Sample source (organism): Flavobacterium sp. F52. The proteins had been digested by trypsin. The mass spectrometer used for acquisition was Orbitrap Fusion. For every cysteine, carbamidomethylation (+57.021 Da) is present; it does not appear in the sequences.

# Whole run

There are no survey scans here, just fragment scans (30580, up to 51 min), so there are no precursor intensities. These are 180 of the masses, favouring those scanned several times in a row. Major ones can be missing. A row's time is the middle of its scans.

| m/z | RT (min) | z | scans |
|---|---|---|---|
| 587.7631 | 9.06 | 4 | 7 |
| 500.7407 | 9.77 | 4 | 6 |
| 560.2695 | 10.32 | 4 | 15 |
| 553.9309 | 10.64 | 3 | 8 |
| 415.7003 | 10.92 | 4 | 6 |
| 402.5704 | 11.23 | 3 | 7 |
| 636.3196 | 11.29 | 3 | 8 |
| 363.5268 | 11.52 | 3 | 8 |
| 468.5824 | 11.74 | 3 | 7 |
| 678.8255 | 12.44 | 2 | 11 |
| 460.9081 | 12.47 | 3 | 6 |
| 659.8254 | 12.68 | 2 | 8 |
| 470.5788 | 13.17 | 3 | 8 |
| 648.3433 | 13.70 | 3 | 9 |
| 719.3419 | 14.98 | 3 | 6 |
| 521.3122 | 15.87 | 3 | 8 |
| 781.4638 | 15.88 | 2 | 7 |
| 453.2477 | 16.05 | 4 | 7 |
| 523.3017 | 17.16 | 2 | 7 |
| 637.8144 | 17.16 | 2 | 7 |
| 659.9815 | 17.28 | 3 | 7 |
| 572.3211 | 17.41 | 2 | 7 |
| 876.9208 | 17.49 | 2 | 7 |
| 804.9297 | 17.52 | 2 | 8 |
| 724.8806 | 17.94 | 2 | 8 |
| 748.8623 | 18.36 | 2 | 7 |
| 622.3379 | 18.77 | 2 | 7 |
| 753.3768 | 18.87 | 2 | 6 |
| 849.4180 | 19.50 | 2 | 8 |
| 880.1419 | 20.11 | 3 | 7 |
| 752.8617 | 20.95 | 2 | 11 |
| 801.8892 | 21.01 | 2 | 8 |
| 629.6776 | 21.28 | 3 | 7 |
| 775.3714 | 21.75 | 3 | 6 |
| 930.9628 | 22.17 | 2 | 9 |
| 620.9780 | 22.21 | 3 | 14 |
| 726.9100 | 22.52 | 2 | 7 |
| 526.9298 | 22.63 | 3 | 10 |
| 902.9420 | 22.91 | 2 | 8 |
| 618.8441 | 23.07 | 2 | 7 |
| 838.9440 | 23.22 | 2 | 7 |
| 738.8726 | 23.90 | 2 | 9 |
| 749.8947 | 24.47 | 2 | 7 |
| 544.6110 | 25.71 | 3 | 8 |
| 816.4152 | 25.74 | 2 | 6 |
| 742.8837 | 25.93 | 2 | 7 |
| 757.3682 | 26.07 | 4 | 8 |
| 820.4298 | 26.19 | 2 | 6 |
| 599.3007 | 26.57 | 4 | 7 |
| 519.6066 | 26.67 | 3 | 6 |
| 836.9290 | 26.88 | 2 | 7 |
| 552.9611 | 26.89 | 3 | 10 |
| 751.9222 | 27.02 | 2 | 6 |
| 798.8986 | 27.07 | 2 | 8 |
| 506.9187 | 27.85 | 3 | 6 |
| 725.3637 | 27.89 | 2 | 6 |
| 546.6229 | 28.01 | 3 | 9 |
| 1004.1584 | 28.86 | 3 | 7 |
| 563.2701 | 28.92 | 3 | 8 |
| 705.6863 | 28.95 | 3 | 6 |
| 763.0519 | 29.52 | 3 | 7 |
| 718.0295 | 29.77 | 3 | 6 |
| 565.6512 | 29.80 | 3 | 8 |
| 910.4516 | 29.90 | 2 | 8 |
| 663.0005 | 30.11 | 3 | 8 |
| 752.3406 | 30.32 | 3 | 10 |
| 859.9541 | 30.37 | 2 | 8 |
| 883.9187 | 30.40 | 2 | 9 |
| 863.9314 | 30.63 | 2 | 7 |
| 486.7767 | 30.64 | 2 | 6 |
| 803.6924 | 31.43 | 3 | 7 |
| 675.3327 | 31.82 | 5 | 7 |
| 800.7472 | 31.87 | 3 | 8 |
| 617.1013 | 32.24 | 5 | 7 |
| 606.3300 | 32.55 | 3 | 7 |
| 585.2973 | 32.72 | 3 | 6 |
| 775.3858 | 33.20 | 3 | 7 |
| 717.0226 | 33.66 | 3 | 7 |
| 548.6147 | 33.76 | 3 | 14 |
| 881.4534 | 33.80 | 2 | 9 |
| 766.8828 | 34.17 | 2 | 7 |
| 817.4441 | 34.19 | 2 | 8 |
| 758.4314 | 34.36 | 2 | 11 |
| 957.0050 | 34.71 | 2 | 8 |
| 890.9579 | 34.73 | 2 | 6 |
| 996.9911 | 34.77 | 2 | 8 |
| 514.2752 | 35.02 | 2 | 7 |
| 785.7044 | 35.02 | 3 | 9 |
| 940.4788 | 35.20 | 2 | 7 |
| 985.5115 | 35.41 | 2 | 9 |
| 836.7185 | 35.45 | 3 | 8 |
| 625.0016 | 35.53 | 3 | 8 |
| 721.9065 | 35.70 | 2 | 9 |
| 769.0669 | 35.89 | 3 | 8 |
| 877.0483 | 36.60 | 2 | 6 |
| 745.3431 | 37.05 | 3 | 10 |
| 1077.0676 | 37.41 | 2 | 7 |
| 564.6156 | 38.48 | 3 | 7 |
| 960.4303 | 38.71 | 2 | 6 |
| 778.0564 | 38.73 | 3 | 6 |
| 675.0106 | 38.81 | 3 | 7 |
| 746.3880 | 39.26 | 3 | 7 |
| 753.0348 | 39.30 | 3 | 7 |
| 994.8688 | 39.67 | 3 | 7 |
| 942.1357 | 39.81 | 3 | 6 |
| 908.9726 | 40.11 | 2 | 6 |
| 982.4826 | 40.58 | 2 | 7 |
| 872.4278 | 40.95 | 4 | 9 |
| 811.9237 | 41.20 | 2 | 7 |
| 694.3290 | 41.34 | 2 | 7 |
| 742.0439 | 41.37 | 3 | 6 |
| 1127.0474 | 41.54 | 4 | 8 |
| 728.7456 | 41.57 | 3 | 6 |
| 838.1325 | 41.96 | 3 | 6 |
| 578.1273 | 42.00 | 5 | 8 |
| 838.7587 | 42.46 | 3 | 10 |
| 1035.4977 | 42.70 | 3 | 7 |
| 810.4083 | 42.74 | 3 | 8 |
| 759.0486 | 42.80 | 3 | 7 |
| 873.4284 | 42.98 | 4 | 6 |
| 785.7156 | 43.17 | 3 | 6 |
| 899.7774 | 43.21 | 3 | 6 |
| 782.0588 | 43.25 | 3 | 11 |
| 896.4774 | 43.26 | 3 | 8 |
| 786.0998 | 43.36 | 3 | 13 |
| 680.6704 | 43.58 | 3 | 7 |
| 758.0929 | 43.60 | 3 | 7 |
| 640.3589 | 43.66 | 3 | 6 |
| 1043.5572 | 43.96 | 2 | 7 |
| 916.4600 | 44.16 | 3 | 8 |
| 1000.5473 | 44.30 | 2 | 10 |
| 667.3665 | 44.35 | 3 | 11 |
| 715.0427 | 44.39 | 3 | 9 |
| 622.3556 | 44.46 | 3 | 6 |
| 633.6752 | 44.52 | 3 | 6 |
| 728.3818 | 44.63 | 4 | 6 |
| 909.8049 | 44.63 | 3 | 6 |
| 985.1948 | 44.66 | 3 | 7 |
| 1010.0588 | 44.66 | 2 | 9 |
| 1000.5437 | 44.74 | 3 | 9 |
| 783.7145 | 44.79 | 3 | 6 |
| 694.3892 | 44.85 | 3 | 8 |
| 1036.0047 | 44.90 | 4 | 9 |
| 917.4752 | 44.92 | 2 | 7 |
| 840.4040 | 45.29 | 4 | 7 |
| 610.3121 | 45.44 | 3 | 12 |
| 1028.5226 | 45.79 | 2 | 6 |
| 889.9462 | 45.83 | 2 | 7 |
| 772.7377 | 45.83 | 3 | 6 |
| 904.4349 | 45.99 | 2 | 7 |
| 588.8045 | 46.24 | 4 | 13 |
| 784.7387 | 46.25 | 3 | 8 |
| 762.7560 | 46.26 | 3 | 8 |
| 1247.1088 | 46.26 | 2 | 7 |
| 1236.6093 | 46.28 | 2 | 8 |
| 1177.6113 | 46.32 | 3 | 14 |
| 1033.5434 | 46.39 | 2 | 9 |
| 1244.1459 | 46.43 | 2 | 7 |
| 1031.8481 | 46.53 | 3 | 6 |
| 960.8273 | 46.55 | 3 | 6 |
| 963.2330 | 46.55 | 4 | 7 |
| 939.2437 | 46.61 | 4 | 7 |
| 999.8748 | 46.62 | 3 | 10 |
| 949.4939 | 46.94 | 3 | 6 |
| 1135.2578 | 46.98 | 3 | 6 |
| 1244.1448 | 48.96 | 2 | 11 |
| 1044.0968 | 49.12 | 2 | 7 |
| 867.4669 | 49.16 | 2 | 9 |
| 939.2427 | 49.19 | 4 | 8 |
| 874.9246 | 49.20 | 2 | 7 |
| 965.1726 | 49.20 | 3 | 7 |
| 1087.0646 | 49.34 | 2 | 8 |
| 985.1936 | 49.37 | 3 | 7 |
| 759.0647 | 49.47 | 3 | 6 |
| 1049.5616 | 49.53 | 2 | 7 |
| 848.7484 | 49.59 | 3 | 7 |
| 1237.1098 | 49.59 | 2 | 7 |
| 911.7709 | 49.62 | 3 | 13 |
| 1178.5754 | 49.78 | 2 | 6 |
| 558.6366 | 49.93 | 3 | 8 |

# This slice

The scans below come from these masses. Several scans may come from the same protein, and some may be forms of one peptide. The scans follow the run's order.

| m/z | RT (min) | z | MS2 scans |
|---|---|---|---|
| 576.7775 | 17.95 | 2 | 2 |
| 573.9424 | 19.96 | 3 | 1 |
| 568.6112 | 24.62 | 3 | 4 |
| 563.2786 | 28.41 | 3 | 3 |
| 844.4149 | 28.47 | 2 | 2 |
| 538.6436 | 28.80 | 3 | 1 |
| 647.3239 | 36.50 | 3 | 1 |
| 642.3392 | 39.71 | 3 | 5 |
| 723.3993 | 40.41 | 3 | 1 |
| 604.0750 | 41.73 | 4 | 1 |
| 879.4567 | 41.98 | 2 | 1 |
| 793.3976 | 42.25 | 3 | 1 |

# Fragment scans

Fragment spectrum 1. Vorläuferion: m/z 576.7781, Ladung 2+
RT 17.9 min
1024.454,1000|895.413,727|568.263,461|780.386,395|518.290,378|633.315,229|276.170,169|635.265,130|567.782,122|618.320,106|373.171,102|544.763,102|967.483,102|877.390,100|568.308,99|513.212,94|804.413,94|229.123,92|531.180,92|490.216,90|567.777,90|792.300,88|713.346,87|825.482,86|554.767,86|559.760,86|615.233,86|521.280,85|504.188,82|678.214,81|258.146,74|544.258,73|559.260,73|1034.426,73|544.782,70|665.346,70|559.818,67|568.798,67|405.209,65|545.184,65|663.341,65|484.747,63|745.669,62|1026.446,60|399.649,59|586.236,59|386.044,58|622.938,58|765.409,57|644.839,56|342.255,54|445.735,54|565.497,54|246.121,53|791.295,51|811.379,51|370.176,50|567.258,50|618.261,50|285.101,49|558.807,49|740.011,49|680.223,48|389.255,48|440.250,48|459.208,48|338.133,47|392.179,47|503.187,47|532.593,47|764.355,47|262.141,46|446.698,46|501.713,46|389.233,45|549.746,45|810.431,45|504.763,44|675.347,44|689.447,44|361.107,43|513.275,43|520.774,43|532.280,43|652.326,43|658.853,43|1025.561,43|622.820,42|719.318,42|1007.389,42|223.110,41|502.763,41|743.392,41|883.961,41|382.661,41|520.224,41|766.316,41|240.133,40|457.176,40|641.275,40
Putative peptide: KEDFDIETR (confidence 0.99)
Peak annotations:
y(2): 276.170
y(3): 405.209
y(4): 518.290
y(5): 633.315
y(6): 780.386
y(7): 895.413
y(8): 1024.454
b(2): 258.146
b(3): 373.171
b(5): 635.265
b(7): 877.390
b(2)-H2O: 240.133
precursor-H2O^2: 567.777
precursor-NH3^2: 568.263
int(DIET): 459.208

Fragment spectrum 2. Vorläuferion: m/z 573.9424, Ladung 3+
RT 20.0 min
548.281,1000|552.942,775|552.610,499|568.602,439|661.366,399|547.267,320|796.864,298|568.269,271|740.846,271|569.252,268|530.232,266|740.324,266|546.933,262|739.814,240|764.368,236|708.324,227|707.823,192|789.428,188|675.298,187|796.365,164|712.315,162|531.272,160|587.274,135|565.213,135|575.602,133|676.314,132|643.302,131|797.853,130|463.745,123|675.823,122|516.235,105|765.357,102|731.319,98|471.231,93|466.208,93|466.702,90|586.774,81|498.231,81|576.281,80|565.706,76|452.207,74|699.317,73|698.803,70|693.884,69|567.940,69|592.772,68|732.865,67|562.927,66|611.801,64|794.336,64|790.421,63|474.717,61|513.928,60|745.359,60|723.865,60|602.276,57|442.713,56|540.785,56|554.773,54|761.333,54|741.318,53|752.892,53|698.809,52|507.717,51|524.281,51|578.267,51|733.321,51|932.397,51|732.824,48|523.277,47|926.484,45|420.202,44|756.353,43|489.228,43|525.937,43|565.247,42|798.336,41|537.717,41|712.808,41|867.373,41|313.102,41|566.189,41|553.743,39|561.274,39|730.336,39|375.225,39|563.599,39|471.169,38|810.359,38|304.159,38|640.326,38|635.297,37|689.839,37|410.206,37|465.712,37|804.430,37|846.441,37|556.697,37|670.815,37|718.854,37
Putative peptide: KIEM(ox)M(ox)EHQLPFER (confidence 0.99)
Peak annotations:
y(2): 304.159
y(4): 548.281
y(5): 661.366
y(6): 789.428
y(7): 926.484
y(7)^2: 463.745
y(10)^2: 675.298
y(11)^2: 739.814
y(12)^2: 796.365
b(6): 794.336
b(7)^2: 466.208
b(8)^2: 530.232
b(9)^2: 586.774
b(10)^2: 635.297
y(9)-H2O^2: 592.772
y(10)-CH4SO^2: 643.302
y(11)-CH4SO^2: 707.823
y(11)-NH3^2: 731.319
y(12)-CH4SO^2: 764.368
b(9)-NH3^2: 578.267
precursor-CH4SO^3: 552.610
precursor-H2O^3: 567.940
precursor-NH3^3: 568.269
precursor-CH4SO^3 iso1: 552.942
precursor-NH3^3 iso1: 568.602
y(11)-CH4SO^2 iso1: 708.324
y(12)^2 iso1: 796.864

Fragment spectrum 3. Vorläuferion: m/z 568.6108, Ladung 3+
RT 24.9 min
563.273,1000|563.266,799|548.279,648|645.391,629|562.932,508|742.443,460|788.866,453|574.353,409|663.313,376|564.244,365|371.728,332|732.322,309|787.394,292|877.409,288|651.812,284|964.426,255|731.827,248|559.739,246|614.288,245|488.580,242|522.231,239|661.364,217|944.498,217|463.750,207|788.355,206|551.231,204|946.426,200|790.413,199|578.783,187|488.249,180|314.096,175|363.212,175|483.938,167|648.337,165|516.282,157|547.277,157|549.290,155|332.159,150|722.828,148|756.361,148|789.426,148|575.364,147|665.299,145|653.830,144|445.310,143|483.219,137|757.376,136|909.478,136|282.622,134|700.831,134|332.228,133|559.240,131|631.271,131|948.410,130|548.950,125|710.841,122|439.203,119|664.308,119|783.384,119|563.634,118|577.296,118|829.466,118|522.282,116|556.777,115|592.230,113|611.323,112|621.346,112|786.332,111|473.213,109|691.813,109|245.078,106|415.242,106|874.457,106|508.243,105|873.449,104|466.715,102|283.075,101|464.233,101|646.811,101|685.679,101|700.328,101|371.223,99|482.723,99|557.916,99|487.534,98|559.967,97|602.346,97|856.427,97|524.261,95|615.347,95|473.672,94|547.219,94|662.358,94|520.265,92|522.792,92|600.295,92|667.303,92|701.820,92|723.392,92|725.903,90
Against scan 2, the neutral mass is about 15.99 Da lighter. The peaks in common include that scan's y(4), y(5), y(6) and y(7)^2. Moved by the same mass, divided by the ion's charge: that scan's b(8)^2 to 522.231, b(9)^2 to 578.783, y(10)^2 to 667.303, y(11)^2 to 731.827, y(12)^2 to 788.355.
Putative peptide: KIEMM(ox)EHQLPFER (confidence 0.55); or KIEM(ox)MEHQLPFER (confidence 0.45)
Peak annotations (best match):
y(4): 548.279
y(5): 661.364
y(6): 789.426
y(7)^2: 463.750
y(10)^2: 667.303
y(11)^2: 731.827
y(12)^2: 788.355
b(3): 371.223
b(8)^2: 522.231
b(9)^2: 578.783
b(11)^2: 700.831
y(11)-H2O^2: 722.828
b(12)-H2O^2: 756.361
precursor-CH4SO^3: 547.277
precursor-NH3^3: 562.932
precursor-NH3^3 iso1: 563.266
y(11)^2 iso1: 732.322

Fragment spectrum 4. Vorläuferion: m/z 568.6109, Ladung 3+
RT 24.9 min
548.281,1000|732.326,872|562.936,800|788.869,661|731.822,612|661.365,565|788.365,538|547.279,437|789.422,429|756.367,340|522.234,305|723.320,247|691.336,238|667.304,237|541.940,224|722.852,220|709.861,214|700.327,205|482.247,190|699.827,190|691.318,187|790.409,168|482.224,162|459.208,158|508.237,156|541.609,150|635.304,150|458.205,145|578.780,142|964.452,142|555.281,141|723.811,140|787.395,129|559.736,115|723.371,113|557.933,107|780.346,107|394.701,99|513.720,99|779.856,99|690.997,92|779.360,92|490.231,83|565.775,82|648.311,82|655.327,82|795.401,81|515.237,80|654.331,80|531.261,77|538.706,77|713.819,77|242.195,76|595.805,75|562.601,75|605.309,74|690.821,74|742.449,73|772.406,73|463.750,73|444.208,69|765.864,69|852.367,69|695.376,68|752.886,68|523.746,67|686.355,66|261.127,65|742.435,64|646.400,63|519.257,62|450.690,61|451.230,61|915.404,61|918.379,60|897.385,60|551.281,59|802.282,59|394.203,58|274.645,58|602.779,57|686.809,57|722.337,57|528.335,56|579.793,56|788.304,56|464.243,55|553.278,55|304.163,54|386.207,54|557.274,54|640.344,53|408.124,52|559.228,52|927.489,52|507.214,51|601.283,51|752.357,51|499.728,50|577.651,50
Putative peptide: KIEM(ox)MEHQLPFER (confidence 0.50); or KIEMM(ox)EHQLPFER (confidence 0.50)
Peak annotations (best match):
y(2): 304.163
y(3): 451.230
y(4): 548.281
y(4)^2: 274.645
y(5): 661.365
y(6): 789.422
y(7)^2: 463.750
y(10)^2: 667.304
y(11)^2: 731.822
y(12)^2: 788.365
b(7): 915.404
b(7)^2: 458.205
b(8)^2: 522.234
b(9)^2: 578.780
y(4)-NH3: 531.261
y(6)-NH3: 772.406
y(6)-H2O^2: 386.207
y(8)-H2O^2: 519.257
y(10)-CH4SO^2: 635.304
y(11)-CH4SO^2: 699.827
y(11)-NH3^2: 723.320
y(12)-CH4SO^2: 756.367
y(12)-H2O^2: 779.360
y(12)-NH3^2: 779.856
b(7)-H2O: 897.385
b(8)-NH3^2: 513.720
precursor-CH4SO^3: 547.279
precursor-H2O^3: 562.601
precursor-NH3^3: 562.936
int(EM(ox)M): 408.124
y(11)-CH4SO^2 iso1: 700.327
y(11)^2 iso1: 732.326
y(12)^2 iso1: 788.869

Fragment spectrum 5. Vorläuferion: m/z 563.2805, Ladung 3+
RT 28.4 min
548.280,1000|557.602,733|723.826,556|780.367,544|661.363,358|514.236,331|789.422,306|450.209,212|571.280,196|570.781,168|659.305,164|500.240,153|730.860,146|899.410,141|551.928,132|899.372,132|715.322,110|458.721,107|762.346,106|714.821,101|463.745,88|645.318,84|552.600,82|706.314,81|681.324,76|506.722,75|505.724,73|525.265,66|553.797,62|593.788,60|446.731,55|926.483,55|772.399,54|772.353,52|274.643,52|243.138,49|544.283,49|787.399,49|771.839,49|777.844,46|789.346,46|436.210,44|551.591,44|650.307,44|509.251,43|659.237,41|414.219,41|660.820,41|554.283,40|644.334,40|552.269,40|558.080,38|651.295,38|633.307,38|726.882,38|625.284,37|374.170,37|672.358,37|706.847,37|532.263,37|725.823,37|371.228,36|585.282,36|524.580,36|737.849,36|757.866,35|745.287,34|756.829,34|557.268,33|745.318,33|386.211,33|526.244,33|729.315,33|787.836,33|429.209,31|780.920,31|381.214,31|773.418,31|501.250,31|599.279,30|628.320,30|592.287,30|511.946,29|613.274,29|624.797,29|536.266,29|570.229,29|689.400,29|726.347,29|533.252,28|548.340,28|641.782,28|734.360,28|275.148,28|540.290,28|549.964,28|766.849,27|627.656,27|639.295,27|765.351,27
Relative to scan 2, the neutral mass is about 31.99 Da lighter. Shared peaks include scan 2's y(4), y(5), y(6), y(7) and y(7)^2. Moved by the same mass, divided by the ion's charge: scan 2's b(6) to 762.346, b(7)^2 to 450.209, b(8)^2 to 514.236, b(9)^2 to 570.781, y(10)^2 to 659.305.
Putative peptide: KIEMMEHQLPFER (confidence 0.99)
Peak annotations:
y(4): 548.280
y(4)^2: 274.643
y(5): 661.363
y(6): 789.422
y(7): 926.483
y(7)^2: 463.745
y(9)^2: 593.788
y(10)^2: 659.305
y(11)^2: 723.826
y(12)^2: 780.367
b(3): 371.228
b(5): 633.307
b(6): 762.346
b(7): 899.410
b(7)^2: 450.209
b(8)^2: 514.236
b(9)^2: 570.781
y(5)-NH3: 644.334
y(6)-NH3: 772.399
y(6)-H2O^2: 386.211
y(10)-H2O^2: 650.307
y(11)-H2O^2: 714.821
y(11)-NH3^2: 715.322
b(6)-NH3: 745.318
b(8)-NH3^2: 505.724
precursor-H2O^3: 557.268
precursor-NH3^3: 557.602
int(IEM): 374.170
b(9)^2 iso1: 571.280

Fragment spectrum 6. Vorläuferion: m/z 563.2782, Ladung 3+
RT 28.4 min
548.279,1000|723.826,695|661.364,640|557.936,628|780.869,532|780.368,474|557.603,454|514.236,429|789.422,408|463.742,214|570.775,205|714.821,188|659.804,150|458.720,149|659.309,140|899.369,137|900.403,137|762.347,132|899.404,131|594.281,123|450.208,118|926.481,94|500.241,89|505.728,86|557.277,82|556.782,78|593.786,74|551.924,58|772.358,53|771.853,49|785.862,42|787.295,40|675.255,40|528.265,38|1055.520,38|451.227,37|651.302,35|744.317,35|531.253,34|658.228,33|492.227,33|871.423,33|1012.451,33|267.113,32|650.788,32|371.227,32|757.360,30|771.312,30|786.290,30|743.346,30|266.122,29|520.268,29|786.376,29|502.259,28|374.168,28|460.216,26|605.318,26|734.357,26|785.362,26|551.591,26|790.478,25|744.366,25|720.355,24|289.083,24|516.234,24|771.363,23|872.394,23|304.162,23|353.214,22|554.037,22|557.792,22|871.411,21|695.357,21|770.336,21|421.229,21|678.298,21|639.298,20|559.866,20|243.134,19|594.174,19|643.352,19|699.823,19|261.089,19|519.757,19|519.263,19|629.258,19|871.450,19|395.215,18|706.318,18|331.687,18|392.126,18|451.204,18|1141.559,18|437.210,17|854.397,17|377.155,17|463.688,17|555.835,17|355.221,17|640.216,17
Same precursor as scan 5 and at about the same time. Shared peaks include that scan's y(5), y(6), y(7), y(7)^2, y(9)^2, y(10)^2, y(11)^2 and y(12)^2.
Putative peptide: KIEMMEHQLPFER (confidence 0.99)
Peak annotations:
y(2): 304.162
y(3): 451.227
y(4): 548.279
y(5): 661.364
y(6): 789.422
y(6)^2: 395.215
y(7): 926.481
y(7)^2: 463.742
y(8): 1055.520
y(8)^2: 528.265
y(9)^2: 593.786
y(10)^2: 659.309
y(11)^2: 723.826
y(12)^2: 780.368
b(3): 371.227
b(6): 762.347
b(7): 899.404
b(7)^2: 450.208
b(8)^2: 514.236
b(9)^2: 570.775
b(12)^2: 757.360
y(4)-NH3: 531.253
y(5)-H2O: 643.352
y(8)-H2O^2: 519.263
y(8)-NH3^2: 519.757
y(10)-NH3^2: 650.788
y(11)-H2O^2: 714.821
y(12)-H2O^2: 771.363
y(12)-NH3^2: 771.853
b(3)-H2O: 353.214
b(8)-NH3^2: 505.728
a(6): 734.357
a(7): 871.411
precursor-H2O^3: 557.277
precursor-NH3^3: 557.603
int(IE): 243.134
int(EM): 261.089
int(HQ): 266.122
int(PFE): 374.168
int(EMM): 392.126
precursor-NH3^3 iso1: 557.936
y(12)-NH3^2 iso1: 772.358
y(12)^2 iso1: 780.869
b(7) iso1: 900.403

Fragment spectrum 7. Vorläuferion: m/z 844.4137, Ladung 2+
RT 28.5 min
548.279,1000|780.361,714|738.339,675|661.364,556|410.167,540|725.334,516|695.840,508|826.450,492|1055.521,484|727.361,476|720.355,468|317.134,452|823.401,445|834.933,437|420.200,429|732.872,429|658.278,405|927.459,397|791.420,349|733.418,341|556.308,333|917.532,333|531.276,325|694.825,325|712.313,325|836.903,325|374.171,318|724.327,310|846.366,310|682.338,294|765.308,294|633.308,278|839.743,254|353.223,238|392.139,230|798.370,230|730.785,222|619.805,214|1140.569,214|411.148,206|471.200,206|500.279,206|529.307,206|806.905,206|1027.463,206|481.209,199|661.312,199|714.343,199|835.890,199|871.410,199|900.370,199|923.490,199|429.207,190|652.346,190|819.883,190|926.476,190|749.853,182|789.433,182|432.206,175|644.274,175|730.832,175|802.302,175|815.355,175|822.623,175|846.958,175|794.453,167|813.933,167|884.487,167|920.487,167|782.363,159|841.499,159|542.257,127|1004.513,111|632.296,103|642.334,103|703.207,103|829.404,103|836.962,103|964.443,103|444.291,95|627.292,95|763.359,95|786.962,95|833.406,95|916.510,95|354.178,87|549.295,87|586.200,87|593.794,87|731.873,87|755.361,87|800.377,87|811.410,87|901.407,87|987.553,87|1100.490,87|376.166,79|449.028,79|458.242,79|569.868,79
The same neutral mass as scan 6, in a different charge state and at about the same time. Recurring here: scan 6's y(4), y(5), y(6), y(7), y(8), y(9)^2 and y(12)^2.
Putative peptide: KIEMMEHQLPFER (confidence 0.99)
Peak annotations:
y(4): 548.279
y(5): 661.364
y(6): 789.433
y(7): 926.476
y(8): 1055.521
y(9)^2: 593.794
y(12)^2: 780.361
b(5): 633.308
b(8): 1027.463
b(9): 1140.569
b(3)-H2O: 353.223
precursor-NH3^2: 835.890

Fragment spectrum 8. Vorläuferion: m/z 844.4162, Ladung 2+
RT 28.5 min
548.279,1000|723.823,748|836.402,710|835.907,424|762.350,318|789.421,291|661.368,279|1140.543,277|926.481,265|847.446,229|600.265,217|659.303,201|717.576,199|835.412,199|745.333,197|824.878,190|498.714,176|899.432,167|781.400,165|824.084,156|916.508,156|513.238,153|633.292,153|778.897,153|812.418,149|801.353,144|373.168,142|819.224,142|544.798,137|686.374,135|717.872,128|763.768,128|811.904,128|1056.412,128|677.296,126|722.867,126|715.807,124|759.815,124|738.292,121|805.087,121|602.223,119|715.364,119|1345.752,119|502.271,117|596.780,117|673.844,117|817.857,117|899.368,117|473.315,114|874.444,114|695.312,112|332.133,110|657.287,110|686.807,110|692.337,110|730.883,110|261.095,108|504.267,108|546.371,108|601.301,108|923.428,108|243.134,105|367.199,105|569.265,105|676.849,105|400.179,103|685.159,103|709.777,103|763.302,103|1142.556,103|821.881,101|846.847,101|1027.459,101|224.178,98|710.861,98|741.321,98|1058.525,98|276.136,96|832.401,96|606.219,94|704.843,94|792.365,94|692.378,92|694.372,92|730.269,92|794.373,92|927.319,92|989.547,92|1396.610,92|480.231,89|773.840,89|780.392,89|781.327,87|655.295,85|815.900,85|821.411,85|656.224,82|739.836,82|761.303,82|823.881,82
The same neutral mass as scan 5, at another charge and at about the same time. The peaks in common include that scan's b(6), y(4), y(5), y(6), y(7), y(10)^2 and y(11)^2.
Putative peptide: KIEMMEHQLPFER (confidence 0.99)
Peak annotations:
y(4): 548.279
y(5): 661.368
y(6): 789.421
y(7): 926.481
y(10)^2: 659.303
y(11)^2: 723.823
b(4): 502.271
b(6): 762.350
b(8): 1027.459
b(9): 1140.543
b(2)-H2O: 224.178
b(6)-NH3: 745.333
b(6)-NH3^2: 373.168
precursor-H2O^2: 835.412
precursor-NH3^2: 835.907
precursor-NH3^2 iso1: 836.402

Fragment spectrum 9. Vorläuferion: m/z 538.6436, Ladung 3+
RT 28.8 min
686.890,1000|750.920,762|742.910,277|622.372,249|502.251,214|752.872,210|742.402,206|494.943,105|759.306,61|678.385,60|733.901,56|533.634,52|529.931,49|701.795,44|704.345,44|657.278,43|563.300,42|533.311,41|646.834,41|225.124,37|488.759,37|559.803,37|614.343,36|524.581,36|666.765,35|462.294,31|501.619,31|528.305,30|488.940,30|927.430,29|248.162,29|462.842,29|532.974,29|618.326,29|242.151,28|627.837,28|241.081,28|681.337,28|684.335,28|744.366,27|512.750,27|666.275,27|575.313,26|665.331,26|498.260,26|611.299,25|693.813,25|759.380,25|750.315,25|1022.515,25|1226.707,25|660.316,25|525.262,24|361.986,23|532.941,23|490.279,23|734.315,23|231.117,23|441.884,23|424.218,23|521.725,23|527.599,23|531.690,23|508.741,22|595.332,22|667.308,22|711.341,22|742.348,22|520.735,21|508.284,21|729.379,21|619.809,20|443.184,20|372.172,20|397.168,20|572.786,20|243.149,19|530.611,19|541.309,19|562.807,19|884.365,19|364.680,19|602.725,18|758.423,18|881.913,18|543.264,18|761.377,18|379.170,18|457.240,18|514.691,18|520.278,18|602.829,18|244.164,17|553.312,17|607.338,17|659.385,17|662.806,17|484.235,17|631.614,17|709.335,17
Putative peptide: IQEGIRLENVTLTK (confidence 0.90)
Peak annotations:
y(2): 248.162
y(4): 462.294
y(11)^2: 622.372
y(12)^2: 686.890
y(13)^2: 750.920
b(2): 242.151
y(9)-H2O^2: 528.305
y(11)-NH3: 1226.707
y(12)-NH3^2: 678.385
y(13)-NH3^2: 742.402
b(2)-NH3: 225.124
precursor-NH3^3: 532.974
precursor-NH3^3 iso1: 533.311
y(13)-NH3^2 iso1: 742.910

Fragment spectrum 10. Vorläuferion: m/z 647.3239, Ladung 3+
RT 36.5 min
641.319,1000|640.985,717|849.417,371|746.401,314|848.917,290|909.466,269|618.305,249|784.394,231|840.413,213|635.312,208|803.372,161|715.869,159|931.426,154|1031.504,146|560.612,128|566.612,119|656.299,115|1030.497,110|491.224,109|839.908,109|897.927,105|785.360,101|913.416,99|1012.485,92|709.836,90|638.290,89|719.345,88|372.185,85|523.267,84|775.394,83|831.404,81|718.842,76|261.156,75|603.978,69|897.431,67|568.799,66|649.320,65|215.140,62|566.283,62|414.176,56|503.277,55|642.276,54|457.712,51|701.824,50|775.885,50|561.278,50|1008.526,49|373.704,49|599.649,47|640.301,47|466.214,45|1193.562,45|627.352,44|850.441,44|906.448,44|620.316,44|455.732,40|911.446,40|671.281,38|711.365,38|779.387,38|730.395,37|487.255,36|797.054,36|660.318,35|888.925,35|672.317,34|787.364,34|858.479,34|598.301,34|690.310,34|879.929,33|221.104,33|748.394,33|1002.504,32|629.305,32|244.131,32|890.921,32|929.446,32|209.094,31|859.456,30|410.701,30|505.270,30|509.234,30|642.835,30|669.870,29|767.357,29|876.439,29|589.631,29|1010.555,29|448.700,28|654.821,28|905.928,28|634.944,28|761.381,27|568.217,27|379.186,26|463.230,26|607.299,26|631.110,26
Putative peptide: EIEHFFQVYKDLENK at M+1 (confidence 0.90)
Peak annotations:
y(2): 261.156
y(4): 503.277
y(5): 618.305
y(6): 746.401
y(6)^2: 373.704
y(7): 909.466
y(8): 1008.526
y(9)^2: 568.799
y(11)^2: 715.869
y(12)^2: 784.394
y(12)^3: 523.267
y(13)^2: 848.917
y(13)^3: 566.283
y(14)^3: 603.978
b(4): 509.234
b(5): 656.299
b(6): 803.372
b(7): 931.426
b(7)^2: 466.214
b(8): 1030.497
b(9): 1193.562
b(11)^2: 718.842
b(12)^2: 775.394
b(13)^2: 839.908
y(2)-NH3: 244.131
y(3)-H2O: 372.185
y(12)-NH3^2: 775.885
y(13)-NH3^2: 840.413
b(4)-H2O: 491.224
b(5)-H2O: 638.290
b(6)-H2O: 785.360
b(7)-H2O: 913.416
b(7)-NH3^2: 457.712
b(8)-H2O: 1012.485
b(11)-H2O^2: 709.836
b(13)-NH3^2: 831.404
a(2): 215.140
a(8): 1002.504
precursor-H2O^3: 640.985
precursor-NH3^3: 641.319
int(EHF): 414.176
y(13)^3 iso1: 566.612
b(11)^2 iso1: 719.345
y(13)^2 iso1: 849.417
b(8) iso1: 1031.504

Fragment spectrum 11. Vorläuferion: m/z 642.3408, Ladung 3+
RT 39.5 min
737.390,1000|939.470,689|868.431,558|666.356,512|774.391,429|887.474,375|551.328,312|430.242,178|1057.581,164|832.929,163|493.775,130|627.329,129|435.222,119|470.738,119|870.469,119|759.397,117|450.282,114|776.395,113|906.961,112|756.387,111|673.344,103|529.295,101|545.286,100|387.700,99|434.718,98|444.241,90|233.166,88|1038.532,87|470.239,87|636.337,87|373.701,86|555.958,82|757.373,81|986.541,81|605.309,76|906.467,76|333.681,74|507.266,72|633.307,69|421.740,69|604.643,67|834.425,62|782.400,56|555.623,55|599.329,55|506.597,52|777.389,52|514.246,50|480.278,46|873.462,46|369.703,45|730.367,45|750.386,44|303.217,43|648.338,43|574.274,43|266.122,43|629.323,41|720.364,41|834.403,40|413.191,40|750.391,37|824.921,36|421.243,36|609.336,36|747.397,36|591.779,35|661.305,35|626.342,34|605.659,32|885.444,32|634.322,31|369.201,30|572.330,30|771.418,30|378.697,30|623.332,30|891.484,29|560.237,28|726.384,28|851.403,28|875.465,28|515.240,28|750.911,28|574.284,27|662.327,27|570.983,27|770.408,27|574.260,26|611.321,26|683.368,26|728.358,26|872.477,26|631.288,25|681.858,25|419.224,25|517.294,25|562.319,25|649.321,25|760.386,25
Putative peptide: IFFHQTLVAMADTFKR (confidence 0.99)
Peak annotations:
y(2): 303.217
y(3): 450.282
y(4): 551.328
y(5): 666.356
y(5)^2: 333.681
y(6): 737.390
y(6)^2: 369.201
y(7): 868.431
y(7)^2: 434.718
y(8): 939.470
y(8)^2: 470.239
y(9): 1038.532
y(13)^2: 759.397
y(13)^3: 506.597
y(14)^2: 832.929
y(14)^3: 555.623
y(15)^2: 906.467
y(15)^3: 604.643
b(4): 545.286
b(5): 673.344
b(6): 774.391
b(6)^2: 387.700
b(7): 887.474
b(7)^2: 444.241
b(8): 986.541
b(8)^2: 493.775
b(9): 1057.581
b(9)^2: 529.295
y(5)-H2O: 648.338
y(6)-NH3: 720.364
y(7)-NH3: 851.403
y(12)-H2O^2: 681.858
y(13)-H2O^2: 750.391
b(6)-H2O: 756.387
b(6)-H2O^2: 378.697
a(2): 233.166
a(4): 517.294
precursor-H2O^3: 636.337
int(HQ): 266.122
int(FHQ): 413.191
y(14)^3 iso1: 555.958
y(15)^2 iso1: 906.961

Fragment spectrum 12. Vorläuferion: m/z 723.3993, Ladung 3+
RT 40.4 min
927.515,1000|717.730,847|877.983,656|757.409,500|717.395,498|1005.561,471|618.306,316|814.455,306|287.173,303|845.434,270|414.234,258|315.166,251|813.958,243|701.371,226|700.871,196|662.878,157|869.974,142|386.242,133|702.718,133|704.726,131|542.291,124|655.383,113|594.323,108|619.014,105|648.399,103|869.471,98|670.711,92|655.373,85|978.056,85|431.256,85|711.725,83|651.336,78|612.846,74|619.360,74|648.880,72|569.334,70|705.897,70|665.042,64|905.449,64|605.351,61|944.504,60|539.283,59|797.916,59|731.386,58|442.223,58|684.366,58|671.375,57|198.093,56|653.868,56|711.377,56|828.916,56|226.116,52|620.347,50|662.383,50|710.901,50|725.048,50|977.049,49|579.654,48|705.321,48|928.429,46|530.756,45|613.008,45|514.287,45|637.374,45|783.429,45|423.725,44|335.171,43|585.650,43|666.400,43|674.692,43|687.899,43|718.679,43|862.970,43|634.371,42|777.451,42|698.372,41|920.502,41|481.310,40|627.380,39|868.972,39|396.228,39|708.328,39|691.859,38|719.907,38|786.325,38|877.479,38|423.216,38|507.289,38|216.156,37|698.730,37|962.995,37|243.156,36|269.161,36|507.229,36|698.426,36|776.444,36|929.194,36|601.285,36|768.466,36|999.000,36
Putative peptide: GTGVVQLLVDKNVNILNEDK (confidence 0.99)
Peak annotations:
y(5): 618.306
y(6): 731.386
y(7): 845.434
y(7)^2: 423.216
y(8): 944.504
y(11)^2: 651.336
y(12)^2: 700.871
y(13)^2: 757.409
y(14)^2: 813.958
y(15)^2: 877.983
y(16)^2: 927.515
y(17)^2: 977.049
y(18)^2: 1005.561
y(18)^3: 670.711
b(4): 315.166
b(5): 414.234
b(6): 542.291
b(7): 655.373
b(8): 768.466
b(12)^2: 612.846
b(13)^2: 662.383
y(5)-NH3: 601.285
y(12)-H2O^2: 691.859
y(15)-H2O^2: 868.972
y(15)-NH3^2: 869.471
b(5)-H2O: 396.228
b(13)-NH3^2: 653.868
a(4): 287.173
a(7): 627.380
precursor-H2O^3: 717.395
precursor-NH3^3: 717.730
y(12)^2 iso1: 701.371
y(14)^2 iso1: 814.455
y(15)-NH3^2 iso1: 869.974

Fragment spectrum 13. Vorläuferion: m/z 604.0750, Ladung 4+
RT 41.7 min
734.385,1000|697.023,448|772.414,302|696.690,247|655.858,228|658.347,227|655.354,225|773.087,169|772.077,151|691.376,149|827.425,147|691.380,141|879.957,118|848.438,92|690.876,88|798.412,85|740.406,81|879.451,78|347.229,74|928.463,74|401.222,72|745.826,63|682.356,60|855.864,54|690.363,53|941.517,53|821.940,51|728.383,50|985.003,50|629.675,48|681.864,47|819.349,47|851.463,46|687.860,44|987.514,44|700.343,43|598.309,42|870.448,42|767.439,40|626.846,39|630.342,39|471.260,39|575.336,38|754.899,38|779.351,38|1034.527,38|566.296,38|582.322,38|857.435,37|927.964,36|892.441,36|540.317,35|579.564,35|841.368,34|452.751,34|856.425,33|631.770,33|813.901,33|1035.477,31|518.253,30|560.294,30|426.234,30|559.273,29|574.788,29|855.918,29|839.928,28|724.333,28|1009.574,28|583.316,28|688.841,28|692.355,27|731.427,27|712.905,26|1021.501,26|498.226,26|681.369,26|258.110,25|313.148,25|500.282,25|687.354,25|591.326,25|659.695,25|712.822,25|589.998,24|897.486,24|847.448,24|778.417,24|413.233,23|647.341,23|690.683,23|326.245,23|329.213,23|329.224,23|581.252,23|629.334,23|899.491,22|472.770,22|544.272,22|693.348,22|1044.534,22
Putative peptide: VIIDSKDYGIGAQILHDIDISK (confidence 0.50); or VIIDSKDYGIGAQILHDLDISK (confidence 0.50)
Peak annotations (best match):
y(3): 347.229
y(5): 575.336
y(6): 690.363
y(7): 827.425
y(10)^2: 591.326
y(11)^2: 626.846
y(12)^2: 655.354
y(14)^2: 740.406
y(15)^2: 821.940
y(16)^2: 879.451
y(17)^3: 629.334
y(18)^3: 658.347
y(19)^2: 1044.534
y(19)^3: 696.690
y(20)^3: 734.385
y(21)^3: 772.077
b(3): 326.245
y(3)-H2O: 329.213
y(10)-H2O^2: 582.322
y(16)-H2O^2: 870.448
b(14)-H2O^2: 728.383
y(12)^2 iso1: 655.858
y(19)^3 iso1: 697.023
y(21)^3 iso1: 772.414
y(16)^2 iso1: 879.957

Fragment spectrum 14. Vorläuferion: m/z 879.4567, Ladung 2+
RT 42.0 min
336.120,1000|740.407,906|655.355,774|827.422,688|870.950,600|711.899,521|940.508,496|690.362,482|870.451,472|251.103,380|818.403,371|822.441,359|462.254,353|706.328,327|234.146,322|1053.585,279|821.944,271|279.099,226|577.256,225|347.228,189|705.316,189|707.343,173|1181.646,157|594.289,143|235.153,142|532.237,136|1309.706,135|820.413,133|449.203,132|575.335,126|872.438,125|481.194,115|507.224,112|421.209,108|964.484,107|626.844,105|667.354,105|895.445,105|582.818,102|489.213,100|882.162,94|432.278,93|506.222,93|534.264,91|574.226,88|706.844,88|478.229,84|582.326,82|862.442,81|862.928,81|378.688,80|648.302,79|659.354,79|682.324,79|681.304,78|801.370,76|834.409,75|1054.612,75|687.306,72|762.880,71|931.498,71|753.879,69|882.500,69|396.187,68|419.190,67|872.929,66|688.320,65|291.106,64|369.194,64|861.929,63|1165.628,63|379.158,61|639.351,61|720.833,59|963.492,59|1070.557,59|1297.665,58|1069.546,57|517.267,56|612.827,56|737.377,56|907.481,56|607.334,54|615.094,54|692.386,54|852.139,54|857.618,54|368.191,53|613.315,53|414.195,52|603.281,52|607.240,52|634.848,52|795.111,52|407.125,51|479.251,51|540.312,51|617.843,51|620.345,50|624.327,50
Putative peptide: DYGIGAQILHDIDISK (confidence 0.50); or DYGIGAQILHDLDISK (confidence 0.50)
Peak annotations (best match):
y(2): 234.146
y(3): 347.228
y(4): 462.254
y(5): 575.335
y(6): 690.362
y(7): 827.422
y(8): 940.508
y(9): 1053.585
y(10): 1181.646
y(11)^2: 626.844
y(12): 1309.706
y(12)^2: 655.355
y(13)^2: 711.899
y(14)^2: 740.407
y(15)^2: 821.944
b(2): 279.099
b(3): 336.120
b(4): 449.203
b(5): 506.222
b(6): 577.256
b(7): 705.316
b(8): 818.403
b(9): 931.498
b(14)^2: 762.880
y(10)-H2O^2: 582.326
y(10)-NH3^2: 582.818
y(11)-H2O^2: 617.843
b(7)-H2O: 687.306
b(8)-NH3: 801.370
b(14)-H2O^2: 753.879
a(2): 251.103
a(4): 421.209
a(5): 478.229
precursor-H2O^2: 870.451
precursor-NH3^2: 870.950
y(15)^2 iso1: 822.441

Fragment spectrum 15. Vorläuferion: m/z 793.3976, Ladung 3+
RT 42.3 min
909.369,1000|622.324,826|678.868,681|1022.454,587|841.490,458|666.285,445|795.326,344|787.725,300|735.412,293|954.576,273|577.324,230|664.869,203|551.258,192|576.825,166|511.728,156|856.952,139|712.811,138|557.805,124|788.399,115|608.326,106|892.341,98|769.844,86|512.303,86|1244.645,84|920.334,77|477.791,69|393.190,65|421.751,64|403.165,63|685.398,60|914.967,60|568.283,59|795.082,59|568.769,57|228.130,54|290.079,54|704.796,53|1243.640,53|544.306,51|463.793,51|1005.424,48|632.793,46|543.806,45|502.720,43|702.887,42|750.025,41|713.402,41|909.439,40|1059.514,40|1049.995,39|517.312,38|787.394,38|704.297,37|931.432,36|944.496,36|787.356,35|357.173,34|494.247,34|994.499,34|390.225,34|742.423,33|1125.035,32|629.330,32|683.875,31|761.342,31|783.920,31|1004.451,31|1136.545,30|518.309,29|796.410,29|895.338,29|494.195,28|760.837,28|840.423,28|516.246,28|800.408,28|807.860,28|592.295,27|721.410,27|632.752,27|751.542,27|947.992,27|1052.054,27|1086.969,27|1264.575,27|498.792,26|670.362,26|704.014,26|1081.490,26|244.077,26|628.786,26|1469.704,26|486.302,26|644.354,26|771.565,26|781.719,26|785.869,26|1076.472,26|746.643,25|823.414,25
Putative peptide: LAGFKPAGVICEILNEDGTMSR (confidence 0.99)
Peak annotations:
y(3): 393.190
y(5): 551.258
y(6): 666.285
y(7): 795.326
y(8): 909.369
y(9): 1022.454
y(9)^2: 511.728
y(11): 1264.575
y(11)^2: 632.793
y(12)^2: 712.811
y(17)^2: 931.432
b(5): 517.312
b(7): 685.398
b(8): 742.423
b(9): 841.490
b(10): 954.576
b(10)^2: 477.791
b(11)^2: 557.805
b(12): 1243.640
b(12)^2: 622.324
b(13)^2: 678.868
b(14)^2: 735.412
b(16)^2: 856.952
y(8)-NH3: 892.341
y(9)-H2O: 1004.451
y(9)-NH3: 1005.424
y(9)-H2O^2: 502.720
y(12)-NH3^2: 704.297
y(13)-NH3^2: 760.837
b(15)-NH3^2: 783.920
precursor-H2O^3: 787.394
precursor-NH3^3: 787.725
int(CE): 290.079
int(LNE): 357.173
int(ICE): 403.165
int(ICEI): 516.246
y(12)-NH3^2 iso1: 704.796
y(13)-NH3^2 iso1: 761.342

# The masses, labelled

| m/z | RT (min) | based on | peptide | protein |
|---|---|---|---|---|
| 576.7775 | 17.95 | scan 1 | KEDFDIETR | ribB |
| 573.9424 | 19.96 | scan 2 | KIEM(ox)M(ox)EHQLPFER | - |
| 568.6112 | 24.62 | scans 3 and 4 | KIEMM(ox)EHQLPFER (site uncertain) | - |
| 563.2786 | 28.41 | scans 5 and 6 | KIEMMEHQLPFER | - |
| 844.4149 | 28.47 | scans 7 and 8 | KIEMMEHQLPFER | - |
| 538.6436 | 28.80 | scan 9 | IQEGIRLENVTLTK | - |
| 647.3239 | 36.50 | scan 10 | EIEHFFQVYKDLENK at M+1 | ppa |
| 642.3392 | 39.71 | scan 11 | IFFHQTLVAMADTFKR | - |
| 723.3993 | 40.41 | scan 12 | GTGVVQLLVDKNVNILNEDK | - |
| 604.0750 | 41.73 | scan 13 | VIIDSKDYGIGAQILHDIDISK (I or L uncertain) | ribB |
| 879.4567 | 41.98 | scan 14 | DYGIGAQILHDIDISK (I or L uncertain) | ribB |
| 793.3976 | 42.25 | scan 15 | LAGFKPAGVICEILNEDGTMSR | ribB |

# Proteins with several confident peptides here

- Scans 1, 13, 14 and 15: 4 peptides of 3,4-dihydroxy-2-butanone 4-phosphate synthase (ribB, A0ABY0LL99, Flavobacterium anhuiense). These scans cover residues 159-180, 215-223 and 328-349 of its 377 residues.